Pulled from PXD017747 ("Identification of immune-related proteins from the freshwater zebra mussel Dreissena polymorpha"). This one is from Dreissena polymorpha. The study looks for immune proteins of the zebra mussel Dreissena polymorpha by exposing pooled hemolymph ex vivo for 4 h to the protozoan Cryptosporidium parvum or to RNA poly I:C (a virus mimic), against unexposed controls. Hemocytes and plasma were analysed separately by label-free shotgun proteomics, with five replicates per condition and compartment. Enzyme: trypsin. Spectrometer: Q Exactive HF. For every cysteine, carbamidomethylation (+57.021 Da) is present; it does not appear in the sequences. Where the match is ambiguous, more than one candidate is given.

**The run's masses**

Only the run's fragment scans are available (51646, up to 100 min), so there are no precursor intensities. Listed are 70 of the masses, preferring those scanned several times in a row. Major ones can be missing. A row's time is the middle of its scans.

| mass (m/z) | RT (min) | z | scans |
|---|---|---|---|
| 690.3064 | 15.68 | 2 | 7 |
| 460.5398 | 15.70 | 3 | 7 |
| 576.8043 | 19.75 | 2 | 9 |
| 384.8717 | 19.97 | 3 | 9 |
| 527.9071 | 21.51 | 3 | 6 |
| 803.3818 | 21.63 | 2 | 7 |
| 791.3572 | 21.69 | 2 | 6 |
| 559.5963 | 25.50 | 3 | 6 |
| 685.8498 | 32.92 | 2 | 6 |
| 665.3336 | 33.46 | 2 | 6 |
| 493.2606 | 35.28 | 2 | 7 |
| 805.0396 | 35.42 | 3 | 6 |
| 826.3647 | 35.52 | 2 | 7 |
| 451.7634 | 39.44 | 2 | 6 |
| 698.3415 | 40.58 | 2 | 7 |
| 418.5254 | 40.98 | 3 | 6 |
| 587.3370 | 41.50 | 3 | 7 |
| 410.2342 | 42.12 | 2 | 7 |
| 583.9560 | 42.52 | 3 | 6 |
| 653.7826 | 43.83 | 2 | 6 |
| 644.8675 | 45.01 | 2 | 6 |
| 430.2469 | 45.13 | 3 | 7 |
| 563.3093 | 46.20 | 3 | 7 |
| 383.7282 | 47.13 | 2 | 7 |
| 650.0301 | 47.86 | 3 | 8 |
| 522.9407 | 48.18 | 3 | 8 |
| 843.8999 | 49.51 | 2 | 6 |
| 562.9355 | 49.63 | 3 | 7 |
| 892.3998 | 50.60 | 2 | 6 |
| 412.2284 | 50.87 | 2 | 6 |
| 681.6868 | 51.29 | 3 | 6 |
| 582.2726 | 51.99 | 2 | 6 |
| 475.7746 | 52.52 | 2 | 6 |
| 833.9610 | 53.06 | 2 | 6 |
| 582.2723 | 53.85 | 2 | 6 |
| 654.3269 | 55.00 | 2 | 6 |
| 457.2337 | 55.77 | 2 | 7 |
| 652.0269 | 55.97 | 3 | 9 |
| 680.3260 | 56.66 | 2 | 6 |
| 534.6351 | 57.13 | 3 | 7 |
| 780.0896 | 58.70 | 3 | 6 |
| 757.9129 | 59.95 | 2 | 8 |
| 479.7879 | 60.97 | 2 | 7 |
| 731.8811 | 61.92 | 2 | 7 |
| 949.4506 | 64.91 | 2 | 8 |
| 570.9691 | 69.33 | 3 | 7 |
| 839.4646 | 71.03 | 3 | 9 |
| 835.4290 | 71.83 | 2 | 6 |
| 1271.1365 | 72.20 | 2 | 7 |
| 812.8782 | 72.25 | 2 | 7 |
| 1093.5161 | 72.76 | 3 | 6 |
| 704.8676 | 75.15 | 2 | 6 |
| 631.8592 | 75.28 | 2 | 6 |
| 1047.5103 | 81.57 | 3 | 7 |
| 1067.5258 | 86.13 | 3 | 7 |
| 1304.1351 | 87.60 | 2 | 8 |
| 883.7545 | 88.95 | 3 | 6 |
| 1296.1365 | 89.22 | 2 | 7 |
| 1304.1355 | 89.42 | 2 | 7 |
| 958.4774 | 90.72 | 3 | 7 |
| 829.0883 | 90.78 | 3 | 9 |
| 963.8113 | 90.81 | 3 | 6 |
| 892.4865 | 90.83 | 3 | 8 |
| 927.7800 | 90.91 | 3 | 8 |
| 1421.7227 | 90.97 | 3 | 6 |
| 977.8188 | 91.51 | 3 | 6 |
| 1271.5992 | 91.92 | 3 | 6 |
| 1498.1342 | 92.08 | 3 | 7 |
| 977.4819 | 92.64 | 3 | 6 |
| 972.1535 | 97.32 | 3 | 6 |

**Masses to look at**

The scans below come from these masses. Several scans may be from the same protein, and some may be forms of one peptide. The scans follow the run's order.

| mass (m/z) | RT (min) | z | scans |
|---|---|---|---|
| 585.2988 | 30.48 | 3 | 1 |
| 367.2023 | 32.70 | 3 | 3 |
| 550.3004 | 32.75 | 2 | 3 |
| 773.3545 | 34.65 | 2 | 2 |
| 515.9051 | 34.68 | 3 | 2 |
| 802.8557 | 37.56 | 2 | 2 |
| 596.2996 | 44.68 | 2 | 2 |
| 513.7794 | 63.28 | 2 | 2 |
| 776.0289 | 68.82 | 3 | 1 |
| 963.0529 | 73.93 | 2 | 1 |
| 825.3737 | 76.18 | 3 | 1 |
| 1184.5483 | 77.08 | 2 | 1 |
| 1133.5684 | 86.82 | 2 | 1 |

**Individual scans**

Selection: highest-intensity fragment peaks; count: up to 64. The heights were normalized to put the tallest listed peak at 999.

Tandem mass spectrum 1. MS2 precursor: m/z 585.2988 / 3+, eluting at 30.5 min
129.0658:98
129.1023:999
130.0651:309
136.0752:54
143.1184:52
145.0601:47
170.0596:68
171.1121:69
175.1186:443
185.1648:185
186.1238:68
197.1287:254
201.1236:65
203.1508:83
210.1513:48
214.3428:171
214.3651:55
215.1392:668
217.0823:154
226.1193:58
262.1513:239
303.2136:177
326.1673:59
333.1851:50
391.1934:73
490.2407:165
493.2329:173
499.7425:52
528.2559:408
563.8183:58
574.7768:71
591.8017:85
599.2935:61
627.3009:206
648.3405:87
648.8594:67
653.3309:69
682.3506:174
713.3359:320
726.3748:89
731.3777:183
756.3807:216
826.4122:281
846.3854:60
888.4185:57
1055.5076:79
Best hit: EITDLNNKLNAHESR
Estimated confidence: high, 99%
Protein: Uncharacterized protein (DPMN_184433, A0A9D4I7D7)
Ion assignments:
| m/z | ion |
|---|---|
| 175.1186 | y1 |
| 215.1392 | a2 |
| 217.0823 | internal TD |
| 262.1513 | y2 |
| 326.1673 | b3-H2O |
| 391.1934 | y3 |
| 528.2559 | y4 |
| 591.8017 | y10++ |
| 599.2935 | y5 |
| 648.3405 | y11++ |
| 682.3506 | b12++ |
| 713.3359 | y6 |
| 756.3807 | y13++ |
| 826.4122 | y7 |

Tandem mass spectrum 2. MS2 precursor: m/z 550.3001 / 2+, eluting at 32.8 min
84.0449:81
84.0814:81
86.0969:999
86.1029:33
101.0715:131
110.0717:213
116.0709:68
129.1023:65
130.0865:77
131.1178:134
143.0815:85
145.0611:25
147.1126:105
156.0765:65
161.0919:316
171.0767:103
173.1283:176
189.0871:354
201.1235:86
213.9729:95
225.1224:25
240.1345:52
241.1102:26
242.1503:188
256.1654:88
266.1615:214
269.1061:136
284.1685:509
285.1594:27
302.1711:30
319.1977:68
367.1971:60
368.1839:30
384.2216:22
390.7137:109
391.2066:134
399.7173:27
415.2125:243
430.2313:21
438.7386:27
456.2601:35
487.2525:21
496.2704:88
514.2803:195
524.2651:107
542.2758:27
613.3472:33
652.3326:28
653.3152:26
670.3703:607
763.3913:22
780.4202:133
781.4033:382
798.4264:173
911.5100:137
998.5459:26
Best hit: TSLQGVVMHK
Estimated confidence: high, 99%
Protein: Uncharacterized protein (DPMN_145644, A0A9D4J1D9)
Ion assignments:
| m/z | ion |
|---|---|
| 84.0449 | imm. Q-NH3 |
| 84.0814 | imm. K-NH3 |
| 86.0969 | imm. L/I |
| 101.0715 | imm. Q |
| 110.0717 | imm. H |
| 129.1023 | y1-H2O |
| 130.0865 | y1-NH3 |
| 147.1126 | y1 |
| 161.0919 | a2 |
| 171.0767 | b2-H2O |
| 173.1283 | internal SL-CO |
| 189.0871 | b2 |
| 201.1235 | internal SL |
| 241.1102 | internal MH-CO |
| 242.1503 | internal LQ |
| 256.1654 | internal GVV |
| 266.1615 | y2-H2O |
| 269.1061 | internal MH |
| 284.1685 | y2 |
| 302.1711 | b3 |
| 384.2216 | internal QGVV |
| 391.2066 | y7-NH3++ |
| 399.7173 | y7++ |
| 415.2125 | y3 |
| 430.2313 | b4 |
| 456.2601 | y8++ |
| 487.2525 | b5 |
| 496.2704 | y4-H2O |
| 514.2803 | y4 |
| 613.3472 | y5 |
| 670.3703 | y6 |
| 781.4033 | y7-NH3 |
| 798.4264 | y7 |
| 911.5100 | y8 |
| 998.5459 | y9 |

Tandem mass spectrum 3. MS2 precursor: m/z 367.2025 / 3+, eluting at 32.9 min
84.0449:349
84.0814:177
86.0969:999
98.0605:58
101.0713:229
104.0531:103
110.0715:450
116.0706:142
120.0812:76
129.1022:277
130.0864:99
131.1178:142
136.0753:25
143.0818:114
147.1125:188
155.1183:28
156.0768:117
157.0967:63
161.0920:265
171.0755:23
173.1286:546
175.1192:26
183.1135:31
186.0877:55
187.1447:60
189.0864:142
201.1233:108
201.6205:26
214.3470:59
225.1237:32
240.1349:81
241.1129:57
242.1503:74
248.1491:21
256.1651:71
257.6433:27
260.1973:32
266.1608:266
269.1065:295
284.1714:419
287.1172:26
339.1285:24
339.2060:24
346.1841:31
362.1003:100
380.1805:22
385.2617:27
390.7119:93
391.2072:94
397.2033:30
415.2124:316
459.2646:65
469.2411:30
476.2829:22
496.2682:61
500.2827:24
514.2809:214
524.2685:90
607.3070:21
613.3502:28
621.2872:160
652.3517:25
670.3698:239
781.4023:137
The same neutral mass as scan 2, at another charge and at about the same time. Recurring here: that scan's b2, y1, y2, y3, y4, y5 and y6.
Best hit: TSLQGVVMHK
Estimated confidence: high, 99%
Protein: Uncharacterized protein (DPMN_145644, A0A9D4J1D9)
Ion assignments:
| m/z | ion |
|---|---|
| 84.0449 | imm. Q-NH3 |
| 84.0814 | imm. K-NH3 |
| 86.0969 | imm. L/I |
| 101.0713 | imm. Q |
| 104.0531 | imm. M |
| 110.0715 | imm. H |
| 129.1022 | y1-H2O |
| 130.0864 | y1-NH3 |
| 147.1125 | y1 |
| 157.0967 | internal GV |
| 161.0920 | a2 |
| 171.0755 | b2-H2O |
| 173.1286 | internal SL-CO |
| 183.1135 | internal SL-H2O |
| 186.0877 | internal QG |
| 189.0864 | b2 |
| 201.1233 | internal SL |
| 241.1129 | internal MH-CO |
| 242.1503 | internal LQ |
| 256.1651 | internal GVV |
| 257.6433 | y4++ |
| 266.1608 | y2-H2O |
| 269.1065 | internal MH |
| 284.1714 | y2 |
| 391.2072 | y7-NH3++ |
| 397.2033 | y3-H2O |
| 415.2124 | y3 |
| 469.2411 | b5-H2O |
| 496.2682 | y4-H2O |
| 514.2809 | y4 |
| 613.3502 | y5 |
| 670.3698 | y6 |
| 781.4023 | y7-NH3 |

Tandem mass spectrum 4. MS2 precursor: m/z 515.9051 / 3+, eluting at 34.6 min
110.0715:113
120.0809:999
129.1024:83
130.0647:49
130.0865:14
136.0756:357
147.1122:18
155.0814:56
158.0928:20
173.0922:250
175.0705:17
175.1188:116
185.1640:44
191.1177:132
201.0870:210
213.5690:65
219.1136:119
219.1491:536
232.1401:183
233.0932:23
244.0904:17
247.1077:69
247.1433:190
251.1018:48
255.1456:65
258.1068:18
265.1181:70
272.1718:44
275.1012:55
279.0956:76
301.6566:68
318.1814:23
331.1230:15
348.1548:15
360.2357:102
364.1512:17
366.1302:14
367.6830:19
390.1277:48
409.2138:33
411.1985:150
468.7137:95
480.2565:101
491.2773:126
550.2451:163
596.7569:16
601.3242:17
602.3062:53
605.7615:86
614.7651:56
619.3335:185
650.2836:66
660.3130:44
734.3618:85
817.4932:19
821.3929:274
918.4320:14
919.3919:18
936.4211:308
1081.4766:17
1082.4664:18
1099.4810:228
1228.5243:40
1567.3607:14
Best hit: VFAEYDSDQMKGR
Estimated confidence: high, 99%
Protein: Uncharacterized protein (DPMN_145644, A0A9D4J1D9)
Ion assignments:
| m/z | ion |
|---|---|
| 120.0809 | imm. F |
| 136.0756 | imm. Y |
| 158.0928 | y1-NH3 |
| 173.0922 | internal AE-CO |
| 175.1188 | y1 |
| 191.1177 | internal FA-CO |
| 201.0870 | internal AE |
| 219.1136 | internal FA |
| 219.1491 | a2 |
| 232.1401 | y2 |
| 244.0904 | internal DQ |
| 247.1433 | b2 |
| 251.1018 | internal YD-CO |
| 279.0956 | internal YD |
| 301.6566 | y5-NH3++ |
| 318.1814 | b3 |
| 331.1230 | internal SDQ |
| 348.1548 | internal FAE |
| 360.2357 | y3 |
| 364.1512 | internal AEY |
| 366.1302 | internal YDS |
| 367.6830 | y6++ |
| 411.1985 | y7++ |
| 468.7137 | y8++ |
| 491.2773 | y4 |
| 550.2451 | y9++ |
| 602.3062 | y5-NH3 |
| 605.7615 | y10-H2O++ |
| 614.7651 | y10++ |
| 619.3335 | y5 |
| 650.2836 | y11++ |
| 734.3618 | y6 |
| 821.3929 | y7 |
| 919.3919 | y8-NH3 |
| 936.4211 | y8 |
| 1081.4766 | y9-H2O |
| 1082.4664 | y9-NH3 |
| 1099.4810 | y9 |
| 1228.5243 | y10 |

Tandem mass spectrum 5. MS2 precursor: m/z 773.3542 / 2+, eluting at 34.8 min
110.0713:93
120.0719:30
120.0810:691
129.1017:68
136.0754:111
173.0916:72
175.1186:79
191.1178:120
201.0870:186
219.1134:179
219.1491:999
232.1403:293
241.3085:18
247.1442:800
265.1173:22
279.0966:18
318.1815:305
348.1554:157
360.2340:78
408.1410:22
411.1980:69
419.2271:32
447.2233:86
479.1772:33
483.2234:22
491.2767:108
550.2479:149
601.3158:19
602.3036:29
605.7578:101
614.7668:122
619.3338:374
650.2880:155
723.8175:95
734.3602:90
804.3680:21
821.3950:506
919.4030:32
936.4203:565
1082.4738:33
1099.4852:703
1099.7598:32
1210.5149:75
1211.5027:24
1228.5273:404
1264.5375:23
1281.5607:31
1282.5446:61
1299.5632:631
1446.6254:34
Same neutral mass as scan 4, in a different charge state and at about the same time. Shared peaks include scan 4's y7, y7++, y8, y9, y9++, y10, y10++ and y11++.
Best hit: VFAEYDSDQMKGR
Estimated confidence: high, 99%
Protein: Uncharacterized protein (DPMN_145644, A0A9D4J1D9)
Ion assignments:
| m/z | ion |
|---|---|
| 120.0810 | imm. F |
| 136.0754 | imm. Y |
| 173.0916 | internal AE-CO |
| 175.1186 | y1 |
| 191.1178 | internal FA-CO |
| 201.0870 | internal AE |
| 219.1134 | internal FA |
| 219.1491 | a2 |
| 232.1403 | y2 |
| 247.1442 | b2 |
| 279.0966 | internal YD |
| 318.1815 | b3 |
| 348.1554 | internal FAE |
| 360.2340 | y3 |
| 408.1410 | internal EYD |
| 411.1980 | y7++ |
| 419.2271 | a4 |
| 447.2233 | b4 |
| 479.1772 | internal AEYD |
| 491.2767 | y4 |
| 550.2479 | y9++ |
| 602.3036 | y5-NH3 |
| 605.7578 | y10-H2O++ |
| 614.7668 | y10++ |
| 619.3338 | y5 |
| 650.2880 | y11++ |
| 723.8175 | y12++ |
| 734.3602 | y6 |
| 804.3680 | y7-NH3 |
| 821.3950 | y7 |
| 919.4030 | y8-NH3 |
| 936.4203 | y8 |
| 1099.4852 | y9 |
| 1210.5149 | y10-H2O |
| 1211.5027 | y10-NH3 |
| 1228.5273 | y10 |
| 1281.5607 | y11-H2O |
| 1282.5446 | y11-NH3 |
| 1299.5632 | y11 |
| 1446.6254 | y12 |

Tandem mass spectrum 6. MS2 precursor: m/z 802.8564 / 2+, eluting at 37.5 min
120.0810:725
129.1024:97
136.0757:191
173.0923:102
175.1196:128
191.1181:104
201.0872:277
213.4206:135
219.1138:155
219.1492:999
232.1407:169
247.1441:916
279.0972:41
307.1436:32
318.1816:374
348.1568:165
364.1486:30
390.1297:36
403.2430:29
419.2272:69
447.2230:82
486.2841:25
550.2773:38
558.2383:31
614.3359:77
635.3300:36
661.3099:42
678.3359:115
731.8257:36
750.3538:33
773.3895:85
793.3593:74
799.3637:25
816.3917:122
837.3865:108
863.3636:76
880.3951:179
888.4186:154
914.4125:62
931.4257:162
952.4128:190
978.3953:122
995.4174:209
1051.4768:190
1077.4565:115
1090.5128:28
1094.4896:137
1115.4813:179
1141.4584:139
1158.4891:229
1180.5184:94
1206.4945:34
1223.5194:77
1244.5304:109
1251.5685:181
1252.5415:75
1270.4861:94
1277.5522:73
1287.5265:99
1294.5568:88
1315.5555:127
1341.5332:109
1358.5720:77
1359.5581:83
Against scan 5, this peptide measures about 59.00 Da heavier. The peaks in common include that scan's b2, b3, b4, y1 and y2. Moved by the same mass: scan 5's y4 to 550.2773, y5 to 678.3359, y6 to 793.3593, y7 to 880.3951, y8 to 995.4174.
Best hit: VFAEYDSDQM(+15.99)K(+43.01)GR
Estimated confidence: fairly high, 90%
Protein: Uncharacterized protein (DPMN_145644, A0A9D4J1D9)
Ion assignments:
| m/z | ion |
|---|---|
| 120.0810 | imm. F |
| 136.0757 | imm. Y |
| 173.0923 | internal AE-CO |
| 175.1196 | y1 |
| 191.1181 | internal FA-CO |
| 201.0872 | internal AE |
| 219.1138 | internal FA |
| 219.1492 | a2 |
| 232.1407 | y2 |
| 247.1441 | b2 |
| 279.0972 | internal YD |
| 318.1816 | b3 |
| 348.1568 | internal FAE |
| 364.1486 | internal AEY |
| 403.2430 | y3 |
| 419.2272 | a4 |
| 447.2230 | b4 |
| 550.2773 | y4 |
| 614.3359 | y5-CH4SO |
| 661.3099 | y5-NH3 |
| 678.3359 | y5 |
| 793.3593 | y6 |
| 816.3917 | y7-CH4SO |
| 863.3636 | y7-NH3 |
| 880.3951 | y7 |
| 931.4257 | y8-CH4SO |
| 978.3953 | y8-NH3 |
| 995.4174 | y8 |
| 1094.4896 | y9-CH4SO |
| 1141.4584 | y9-NH3 |
| 1158.4891 | y9 |
| 1270.4861 | y10-NH3 |
| 1287.5265 | y10 |
| 1341.5332 | y11-NH3 |
| 1358.5720 | y11 |

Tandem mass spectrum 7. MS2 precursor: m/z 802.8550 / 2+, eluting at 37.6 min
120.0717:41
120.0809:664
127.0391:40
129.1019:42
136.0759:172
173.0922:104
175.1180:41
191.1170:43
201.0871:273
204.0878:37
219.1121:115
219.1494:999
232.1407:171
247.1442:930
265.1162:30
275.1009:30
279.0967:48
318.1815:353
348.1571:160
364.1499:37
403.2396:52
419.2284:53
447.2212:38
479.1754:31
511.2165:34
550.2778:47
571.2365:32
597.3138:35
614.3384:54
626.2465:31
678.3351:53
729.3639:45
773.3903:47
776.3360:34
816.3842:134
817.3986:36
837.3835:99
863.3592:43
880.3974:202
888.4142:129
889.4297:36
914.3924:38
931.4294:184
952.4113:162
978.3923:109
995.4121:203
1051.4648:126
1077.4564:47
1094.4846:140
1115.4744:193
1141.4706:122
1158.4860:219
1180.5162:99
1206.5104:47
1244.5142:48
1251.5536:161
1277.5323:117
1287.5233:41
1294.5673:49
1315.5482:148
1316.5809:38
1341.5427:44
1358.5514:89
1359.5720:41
The same precursor as scan 6 and at about the same time. Shared peaks include that scan's y3, y4, y5, y7, y8, y9, y10 and y11.
Best hit: VFAEYDSDQM(+15.99)K(+43.01)GR
Estimated confidence: fairly high, 90%
Protein: Uncharacterized protein (DPMN_145644, A0A9D4J1D9)
Ion assignments:
| m/z | ion |
|---|---|
| 120.0809 | imm. F |
| 136.0759 | imm. Y |
| 173.0922 | internal AE-CO |
| 175.1180 | y1 |
| 191.1170 | internal FA-CO |
| 201.0871 | internal AE |
| 219.1121 | internal FA |
| 219.1494 | a2 |
| 232.1407 | y2 |
| 247.1442 | b2 |
| 279.0967 | internal YD |
| 318.1815 | b3 |
| 348.1571 | internal FAE |
| 364.1499 | internal AEY |
| 403.2396 | y3 |
| 419.2284 | a4 |
| 447.2212 | b4 |
| 479.1754 | internal AEYD |
| 511.2165 | internal FAEY |
| 550.2778 | y4 |
| 571.2365 | y9-NH3++ |
| 614.3384 | y5-CH4SO |
| 678.3351 | y5 |
| 729.3639 | y6-CH4SO |
| 776.3360 | y6-NH3 |
| 863.3592 | y7-NH3 |
| 880.3974 | y7 |
| 978.3923 | y8-NH3 |
| 995.4121 | y8 |
| 1094.4846 | y9-CH4SO |
| 1141.4706 | y9-NH3 |
| 1158.4860 | y9 |
| 1287.5233 | y10 |
| 1294.5673 | y11-CH4SO |
| 1341.5427 | y11-NH3 |
| 1358.5514 | y11 |

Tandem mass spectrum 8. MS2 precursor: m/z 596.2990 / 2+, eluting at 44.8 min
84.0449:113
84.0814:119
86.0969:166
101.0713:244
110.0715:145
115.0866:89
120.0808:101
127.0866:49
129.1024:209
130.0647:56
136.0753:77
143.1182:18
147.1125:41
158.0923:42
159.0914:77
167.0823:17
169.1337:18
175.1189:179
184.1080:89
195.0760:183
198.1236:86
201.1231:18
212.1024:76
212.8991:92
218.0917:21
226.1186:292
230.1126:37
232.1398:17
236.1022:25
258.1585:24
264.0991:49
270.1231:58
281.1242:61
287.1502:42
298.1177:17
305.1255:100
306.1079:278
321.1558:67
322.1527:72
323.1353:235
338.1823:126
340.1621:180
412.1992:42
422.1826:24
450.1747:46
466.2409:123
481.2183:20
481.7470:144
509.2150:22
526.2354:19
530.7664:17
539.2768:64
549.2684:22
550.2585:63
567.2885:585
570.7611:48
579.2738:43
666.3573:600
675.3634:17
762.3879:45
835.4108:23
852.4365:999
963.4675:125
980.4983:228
Best hit: NPQWVTQYR
Estimated confidence: high, 99%
Protein: Uncharacterized protein (DPMN_184433, A0A9D4I7D7)
Ion assignments:
| m/z | ion |
|---|---|
| 84.0449 | imm. Q-NH3 |
| 101.0713 | imm. Q |
| 136.0753 | imm. Y |
| 158.0923 | y1-NH3 |
| 159.0914 | imm. W |
| 175.1189 | y1 |
| 184.1080 | a2 |
| 195.0760 | b2-NH3 |
| 198.1236 | internal PQ-CO |
| 201.1231 | internal VT |
| 212.1024 | b2 |
| 226.1186 | internal PQ |
| 230.1126 | internal TQ |
| 321.1558 | y2-NH3 |
| 322.1527 | b3-H2O |
| 323.1353 | b3-NH3 |
| 338.1823 | y2 |
| 340.1621 | b3 |
| 412.1992 | internal PQW |
| 466.2409 | y3 |
| 481.7470 | y7-H2O++ |
| 509.2150 | b4-NH3 |
| 526.2354 | b4 |
| 530.7664 | y8-NH3++ |
| 539.2768 | y8++ |
| 550.2585 | y4-NH3 |
| 567.2885 | y4 |
| 666.3573 | y5 |
| 835.4108 | y6-NH3 |
| 852.4365 | y6 |
| 963.4675 | y7-NH3 |
| 980.4983 | y7 |

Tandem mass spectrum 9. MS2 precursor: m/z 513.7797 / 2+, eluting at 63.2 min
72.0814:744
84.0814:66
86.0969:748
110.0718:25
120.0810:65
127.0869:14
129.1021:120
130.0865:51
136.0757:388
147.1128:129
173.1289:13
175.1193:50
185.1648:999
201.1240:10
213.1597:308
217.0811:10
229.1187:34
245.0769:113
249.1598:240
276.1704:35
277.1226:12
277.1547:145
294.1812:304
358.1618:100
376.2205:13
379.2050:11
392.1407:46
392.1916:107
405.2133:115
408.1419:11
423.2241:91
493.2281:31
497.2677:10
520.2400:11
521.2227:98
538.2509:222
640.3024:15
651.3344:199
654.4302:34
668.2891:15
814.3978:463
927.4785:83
Best hit: VLYIDEFK
Estimated confidence: high, 99%
Protein: Uncharacterized protein (DPMN_145644, A0A9D4J1D9)
Ion assignments:
| m/z | ion |
|---|---|
| 72.0814 | imm. V |
| 84.0814 | imm. K-NH3 |
| 86.0969 | imm. L/I |
| 120.0810 | imm. F |
| 129.1021 | y1-H2O |
| 130.0865 | y1-NH3 |
| 136.0757 | imm. Y |
| 147.1128 | y1 |
| 185.1648 | a2 |
| 201.1240 | internal ID-CO |
| 213.1597 | b2 |
| 217.0811 | internal DE-CO |
| 229.1187 | internal ID |
| 245.0769 | internal DE |
| 276.1704 | y2-H2O |
| 277.1547 | y2-NH3 |
| 294.1812 | y2 |
| 358.1618 | internal IDE |
| 376.2205 | b3 |
| 405.2133 | y3-H2O |
| 423.2241 | y3 |
| 520.2400 | y4-H2O |
| 521.2227 | y4-NH3 |
| 538.2509 | y4 |
| 651.3344 | y5 |
| 814.3978 | y6 |
| 927.4785 | y7 |

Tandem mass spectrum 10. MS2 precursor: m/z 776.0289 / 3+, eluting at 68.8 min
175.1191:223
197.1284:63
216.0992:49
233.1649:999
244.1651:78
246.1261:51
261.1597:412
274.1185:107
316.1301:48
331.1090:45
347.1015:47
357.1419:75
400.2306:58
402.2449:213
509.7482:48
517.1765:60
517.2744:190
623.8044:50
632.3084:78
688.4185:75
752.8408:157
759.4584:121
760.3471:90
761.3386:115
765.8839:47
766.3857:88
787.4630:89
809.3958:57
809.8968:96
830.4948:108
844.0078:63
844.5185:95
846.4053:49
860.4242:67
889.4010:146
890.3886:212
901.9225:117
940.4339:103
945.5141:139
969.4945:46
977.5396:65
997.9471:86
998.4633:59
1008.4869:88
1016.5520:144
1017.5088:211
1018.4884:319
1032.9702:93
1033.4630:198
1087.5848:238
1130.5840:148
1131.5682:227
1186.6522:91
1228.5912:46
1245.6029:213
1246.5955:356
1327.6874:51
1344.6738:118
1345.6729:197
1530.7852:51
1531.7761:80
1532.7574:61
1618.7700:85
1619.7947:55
Best hit: FLADCTSWVDIKEEN(+0.98)DLNR
Estimated confidence: high, 98%
Protein: Uncharacterized protein (DPMN_145644, A0A9D4J1D9)
Ion assignments:
| m/z | ion |
|---|---|
| 175.1191 | y1 |
| 233.1649 | a2 |
| 246.1261 | internal SW-CO |
| 261.1597 | b2 |
| 274.1185 | internal SW |
| 347.1015 | internal ADC |
| 402.2449 | y3 |
| 509.7482 | y8++ |
| 517.2744 | y4 |
| 623.8044 | y10++ |
| 632.3084 | y5 |
| 761.3386 | y6 |
| 766.3857 | y12++ |
| 809.8968 | y13++ |
| 860.4242 | y14++ |
| 890.3886 | y7 |
| 940.4339 | y15++ |
| 997.9471 | y16++ |
| 1018.4884 | y8 |
| 1033.4630 | y17++ |
| 1131.5682 | y9 |
| 1228.5912 | y10-H2O |
| 1246.5955 | y10 |
| 1345.6729 | y11 |
| 1618.7700 | y13 |

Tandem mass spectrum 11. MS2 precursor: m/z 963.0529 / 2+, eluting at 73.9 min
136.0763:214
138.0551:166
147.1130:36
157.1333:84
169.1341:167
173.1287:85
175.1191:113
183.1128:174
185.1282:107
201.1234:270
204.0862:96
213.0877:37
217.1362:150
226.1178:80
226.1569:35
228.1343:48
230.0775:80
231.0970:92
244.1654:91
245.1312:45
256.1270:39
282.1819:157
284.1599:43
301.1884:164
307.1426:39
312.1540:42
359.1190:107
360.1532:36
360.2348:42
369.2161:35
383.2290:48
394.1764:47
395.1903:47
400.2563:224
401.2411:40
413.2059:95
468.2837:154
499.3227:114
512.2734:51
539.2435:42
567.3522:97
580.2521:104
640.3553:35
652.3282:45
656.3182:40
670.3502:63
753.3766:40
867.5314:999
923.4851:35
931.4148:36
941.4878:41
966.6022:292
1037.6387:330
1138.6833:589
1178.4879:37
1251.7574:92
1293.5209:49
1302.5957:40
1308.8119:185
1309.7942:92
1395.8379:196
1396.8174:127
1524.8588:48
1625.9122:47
Best hit: VTVTESGLTAVPASIVVGPK
Estimated confidence: high, 99%
Protein: Ig-like domain-containing protein (DPMN_029862, A0A9D4LZW9)
Ion assignments:
| m/z | ion |
|---|---|
| 147.1130 | y1 |
| 173.1287 | a2 |
| 183.1128 | b2-H2O |
| 201.1234 | b2 |
| 213.0877 | internal TE-H2O |
| 226.1569 | y2-H2O |
| 231.0970 | internal TE |
| 244.1654 | y2 |
| 282.1819 | b3-H2O |
| 284.1599 | y3-NH3 |
| 301.1884 | y3 |
| 369.2161 | internal TAVP |
| 383.2290 | b4-H2O |
| 400.2563 | y4 |
| 401.2411 | b4 |
| 468.2837 | internal PASIV |
| 499.3227 | y5 |
| 512.2734 | b5-H2O |
| 567.3522 | internal PASIVV |
| 656.3182 | b7-H2O |
| 867.5314 | y9 |
| 941.4878 | b10-H2O |
| 966.6022 | y10 |
| 1037.6387 | y11 |
| 1138.6833 | y12 |
| 1251.7574 | y13 |
| 1395.8379 | y15 |
| 1524.8588 | y16 |
| 1625.9122 | y17 |

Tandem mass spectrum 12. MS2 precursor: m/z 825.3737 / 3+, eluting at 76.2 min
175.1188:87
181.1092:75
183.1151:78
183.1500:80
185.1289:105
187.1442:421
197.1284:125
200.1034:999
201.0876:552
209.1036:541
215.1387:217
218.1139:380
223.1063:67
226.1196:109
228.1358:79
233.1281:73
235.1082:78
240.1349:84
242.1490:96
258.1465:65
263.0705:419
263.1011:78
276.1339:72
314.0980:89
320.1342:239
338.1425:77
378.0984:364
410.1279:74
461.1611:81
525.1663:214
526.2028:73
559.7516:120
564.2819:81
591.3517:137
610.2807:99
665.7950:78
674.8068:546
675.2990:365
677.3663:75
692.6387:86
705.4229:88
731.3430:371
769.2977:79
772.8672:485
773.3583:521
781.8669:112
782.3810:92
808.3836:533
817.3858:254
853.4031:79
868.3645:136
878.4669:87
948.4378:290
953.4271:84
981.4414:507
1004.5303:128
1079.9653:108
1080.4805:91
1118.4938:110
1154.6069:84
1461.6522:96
Best hit: HAEGMNEVIHTEITAFDM(+15.99)DVQA
Estimated confidence: high, 99%
Protein: Uncharacterized protein (DPMN_145644, A0A9D4J1D9)
Ion assignments:
| m/z | ion |
|---|---|
| 181.1092 | a2 |
| 187.1442 | internal IT-CO |
| 197.1284 | internal IT-H2O |
| 200.1034 | y2-H2O |
| 201.0876 | y2-NH3 |
| 209.1036 | b2 |
| 215.1387 | internal IT |
| 218.1139 | y2 |
| 228.1358 | internal VQ |
| 235.1082 | internal FD-CO |
| 263.0705 | internal DM(+15.99) |
| 263.1011 | internal FD |
| 320.1342 | b3-H2O |
| 338.1425 | b3 |
| 378.0984 | internal DM(+15.99)D |
| 525.1663 | internal FDM(+15.99)D |
| 526.2028 | b5 |
| 559.7516 | b10++ |
| 610.2807 | b11++ |
| 665.7950 | b12-H2O++ |
| 674.8068 | b12++ |
| 731.3430 | b13++ |
| 769.2977 | b7 |
| 772.8672 | b14-H2O++ |
| 773.3583 | b14-NH3++ |
| 781.8669 | b14++ |
| 808.3836 | b15-H2O++ |
| 817.3858 | b15++ |
| 853.4031 | y15++ |
| 868.3645 | b8 |
| 948.4378 | b17++ |
| 981.4414 | b9 |
| 1118.4938 | b10 |
| 1461.6522 | b13 |

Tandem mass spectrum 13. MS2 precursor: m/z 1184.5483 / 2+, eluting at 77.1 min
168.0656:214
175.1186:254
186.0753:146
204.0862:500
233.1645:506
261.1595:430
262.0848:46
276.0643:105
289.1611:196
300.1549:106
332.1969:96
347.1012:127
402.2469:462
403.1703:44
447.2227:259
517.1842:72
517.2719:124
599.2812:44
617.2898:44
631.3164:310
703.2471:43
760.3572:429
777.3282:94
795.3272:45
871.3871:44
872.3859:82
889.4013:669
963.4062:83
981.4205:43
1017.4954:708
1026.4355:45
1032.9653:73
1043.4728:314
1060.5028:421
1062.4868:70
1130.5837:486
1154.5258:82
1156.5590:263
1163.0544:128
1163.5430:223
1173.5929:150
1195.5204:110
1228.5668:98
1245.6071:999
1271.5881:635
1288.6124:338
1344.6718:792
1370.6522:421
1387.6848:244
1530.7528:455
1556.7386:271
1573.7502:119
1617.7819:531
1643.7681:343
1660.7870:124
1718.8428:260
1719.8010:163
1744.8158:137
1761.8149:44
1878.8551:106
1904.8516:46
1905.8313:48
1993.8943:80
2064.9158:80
Against scan 10, the neutral mass is about 42.02 Da heavier. Shared peaks include that scan's b2, y1, y3 and y4. Shifted by that mass: that scan's y8 to 1060.5028, y9 to 1173.5929, y10 to 1288.6124, y11 to 1387.6848, y13 to 1660.7870.
Best hit: FLADCTSWVDIK(+43.01)EENDLNR
Estimated confidence: fairly high, 90%
Protein: Uncharacterized protein (DPMN_145644, A0A9D4J1D9)
Ion assignments:
| m/z | ion |
|---|---|
| 175.1186 | y1 |
| 233.1645 | a2 |
| 261.1595 | b2 |
| 262.0848 | internal CT |
| 276.0643 | internal DC |
| 289.1611 | y2 |
| 300.1549 | internal LAD |
| 332.1969 | b3 |
| 347.1012 | internal ADC |
| 402.2469 | y3 |
| 447.2227 | b4 |
| 517.2719 | y4 |
| 631.3164 | y5 |
| 760.3572 | y6 |
| 777.3282 | b7-H2O |
| 795.3272 | b7 |
| 871.3871 | y7-H2O |
| 872.3859 | y7-NH3 |
| 889.4013 | y7 |
| 963.4062 | b8-H2O |
| 981.4205 | b8 |
| 1043.4728 | y8-NH3 |
| 1060.5028 | y8 |
| 1156.5590 | y9-NH3 |
| 1173.5929 | y9 |
| 1195.5204 | b10 |
| 1271.5881 | y10-NH3 |
| 1288.6124 | y10 |
| 1370.6522 | y11-NH3 |
| 1387.6848 | y11 |
| 1556.7386 | y12-NH3 |
| 1573.7502 | y12 |
| 1643.7681 | y13-NH3 |
| 1660.7870 | y13 |
| 1744.8158 | y14-NH3 |
| 1904.8516 | y15-NH3 |

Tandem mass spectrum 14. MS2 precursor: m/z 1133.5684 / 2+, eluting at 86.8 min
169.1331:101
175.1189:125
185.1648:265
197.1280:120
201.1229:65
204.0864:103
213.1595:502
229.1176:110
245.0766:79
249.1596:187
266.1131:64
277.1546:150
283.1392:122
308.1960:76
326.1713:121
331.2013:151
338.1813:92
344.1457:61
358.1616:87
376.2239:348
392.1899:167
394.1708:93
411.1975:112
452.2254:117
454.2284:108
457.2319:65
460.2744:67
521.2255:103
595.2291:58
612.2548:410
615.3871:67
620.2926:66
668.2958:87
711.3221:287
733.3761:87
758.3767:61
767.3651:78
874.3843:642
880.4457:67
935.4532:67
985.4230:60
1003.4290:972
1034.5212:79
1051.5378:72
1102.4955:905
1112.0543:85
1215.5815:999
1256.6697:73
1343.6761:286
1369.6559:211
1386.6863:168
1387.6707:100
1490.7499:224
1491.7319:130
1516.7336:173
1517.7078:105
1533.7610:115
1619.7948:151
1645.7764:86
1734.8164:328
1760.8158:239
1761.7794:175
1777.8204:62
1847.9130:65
Compared with scan 9, this peptide measures about 1239.58 Da heavier. Shared peaks include scan 9's b2 and b3. Shifted by that mass: scan 9's y1 to 1386.6863 (y10 here), y2 to 1533.7610 (y11 here), y4 to 1777.8204 (y13 here).
Best hit: VLYIDEFK(+43.01)LVEYVCNYR
Estimated confidence: fairly high, 90%
Protein: Uncharacterized protein (DPMN_145644, A0A9D4J1D9)
Ion assignments:
| m/z | ion |
|---|---|
| 175.1189 | y1 |
| 185.1648 | a2 |
| 201.1229 | internal ID-CO |
| 213.1595 | b2 |
| 229.1176 | internal ID |
| 245.0766 | internal DE |
| 249.1596 | internal LY-CO |
| 277.1546 | internal LY |
| 338.1813 | y2 |
| 358.1616 | internal IDE |
| 376.2239 | b3 |
| 452.2254 | y3 |
| 521.2255 | internal YIDE |
| 595.2291 | y4-NH3 |
| 612.2548 | y4 |
| 711.3221 | y5 |
| 733.3761 | b6 |
| 758.3767 | y11-H2O++ |
| 874.3843 | y6 |
| 880.4457 | b7 |
| 985.4230 | y7-H2O |
| 1003.4290 | y7 |
| 1034.5212 | b8-NH3 |
| 1051.5378 | b8 |
| 1102.4955 | y8 |
| 1215.5815 | y9 |
| 1369.6559 | y10-NH3 |
| 1386.6863 | y10 |
| 1516.7336 | y11-NH3 |
| 1533.7610 | y11 |
| 1645.7764 | y12-NH3 |
| 1777.8204 | y13 |

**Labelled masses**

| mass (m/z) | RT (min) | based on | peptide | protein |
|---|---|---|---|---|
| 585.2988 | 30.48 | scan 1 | EITDLNNKLNAHESR | Uncharacterized protein (A0A9D4I7D7) |
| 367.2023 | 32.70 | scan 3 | TSLQGVVMHK | Uncharacterized protein (A0A9D4J1D9) |
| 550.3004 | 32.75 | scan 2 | TSLQGVVMHK | Uncharacterized protein (A0A9D4J1D9) |
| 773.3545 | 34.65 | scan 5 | VFAEYDSDQMKGR | Uncharacterized protein (A0A9D4J1D9) |
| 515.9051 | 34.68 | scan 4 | VFAEYDSDQMKGR | Uncharacterized protein (A0A9D4J1D9) |
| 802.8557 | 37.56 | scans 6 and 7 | VFAEYDSDQM(+15.99)K(+43.01)GR | Uncharacterized protein (A0A9D4J1D9) |
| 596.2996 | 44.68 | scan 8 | NPQWVTQYR | Uncharacterized protein (A0A9D4I7D7) |
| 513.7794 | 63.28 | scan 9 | VLYIDEFK | Uncharacterized protein (A0A9D4J1D9) |
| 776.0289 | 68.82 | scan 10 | FLADCTSWVDIKEEN(+0.98)DLNR | Uncharacterized protein (A0A9D4J1D9) |
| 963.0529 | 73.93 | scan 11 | VTVTESGLTAVPASIVVGPK | Ig-like domain-containing protein (A0A9D4LZW9) |
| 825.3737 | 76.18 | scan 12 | HAEGMNEVIHTEITAFDM(+15.99)DVQA | Uncharacterized protein (A0A9D4J1D9) |
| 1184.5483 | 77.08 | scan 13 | FLADCTSWVDIK(+43.01)EENDLNR | Uncharacterized protein (A0A9D4J1D9) |
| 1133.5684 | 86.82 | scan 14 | VLYIDEFK(+43.01)LVEYVCNYR | Uncharacterized protein (A0A9D4J1D9) |

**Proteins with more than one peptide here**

- Scans 1 and 8: 2 peptides of Uncharacterized protein (DPMN_184433, A0A9D4I7D7). These scans cover residues 87-101 and 940-948 of its 1018 residues.
- Scans 2, 3, 4, 5, 6, 7, 9, 10, 12, 13 and 14: 6 peptides of Uncharacterized protein (DPMN_145644, A0A9D4J1D9). These scans cover residues 426-444, 452-464, 477-508 and 558-574 of its 667 residues.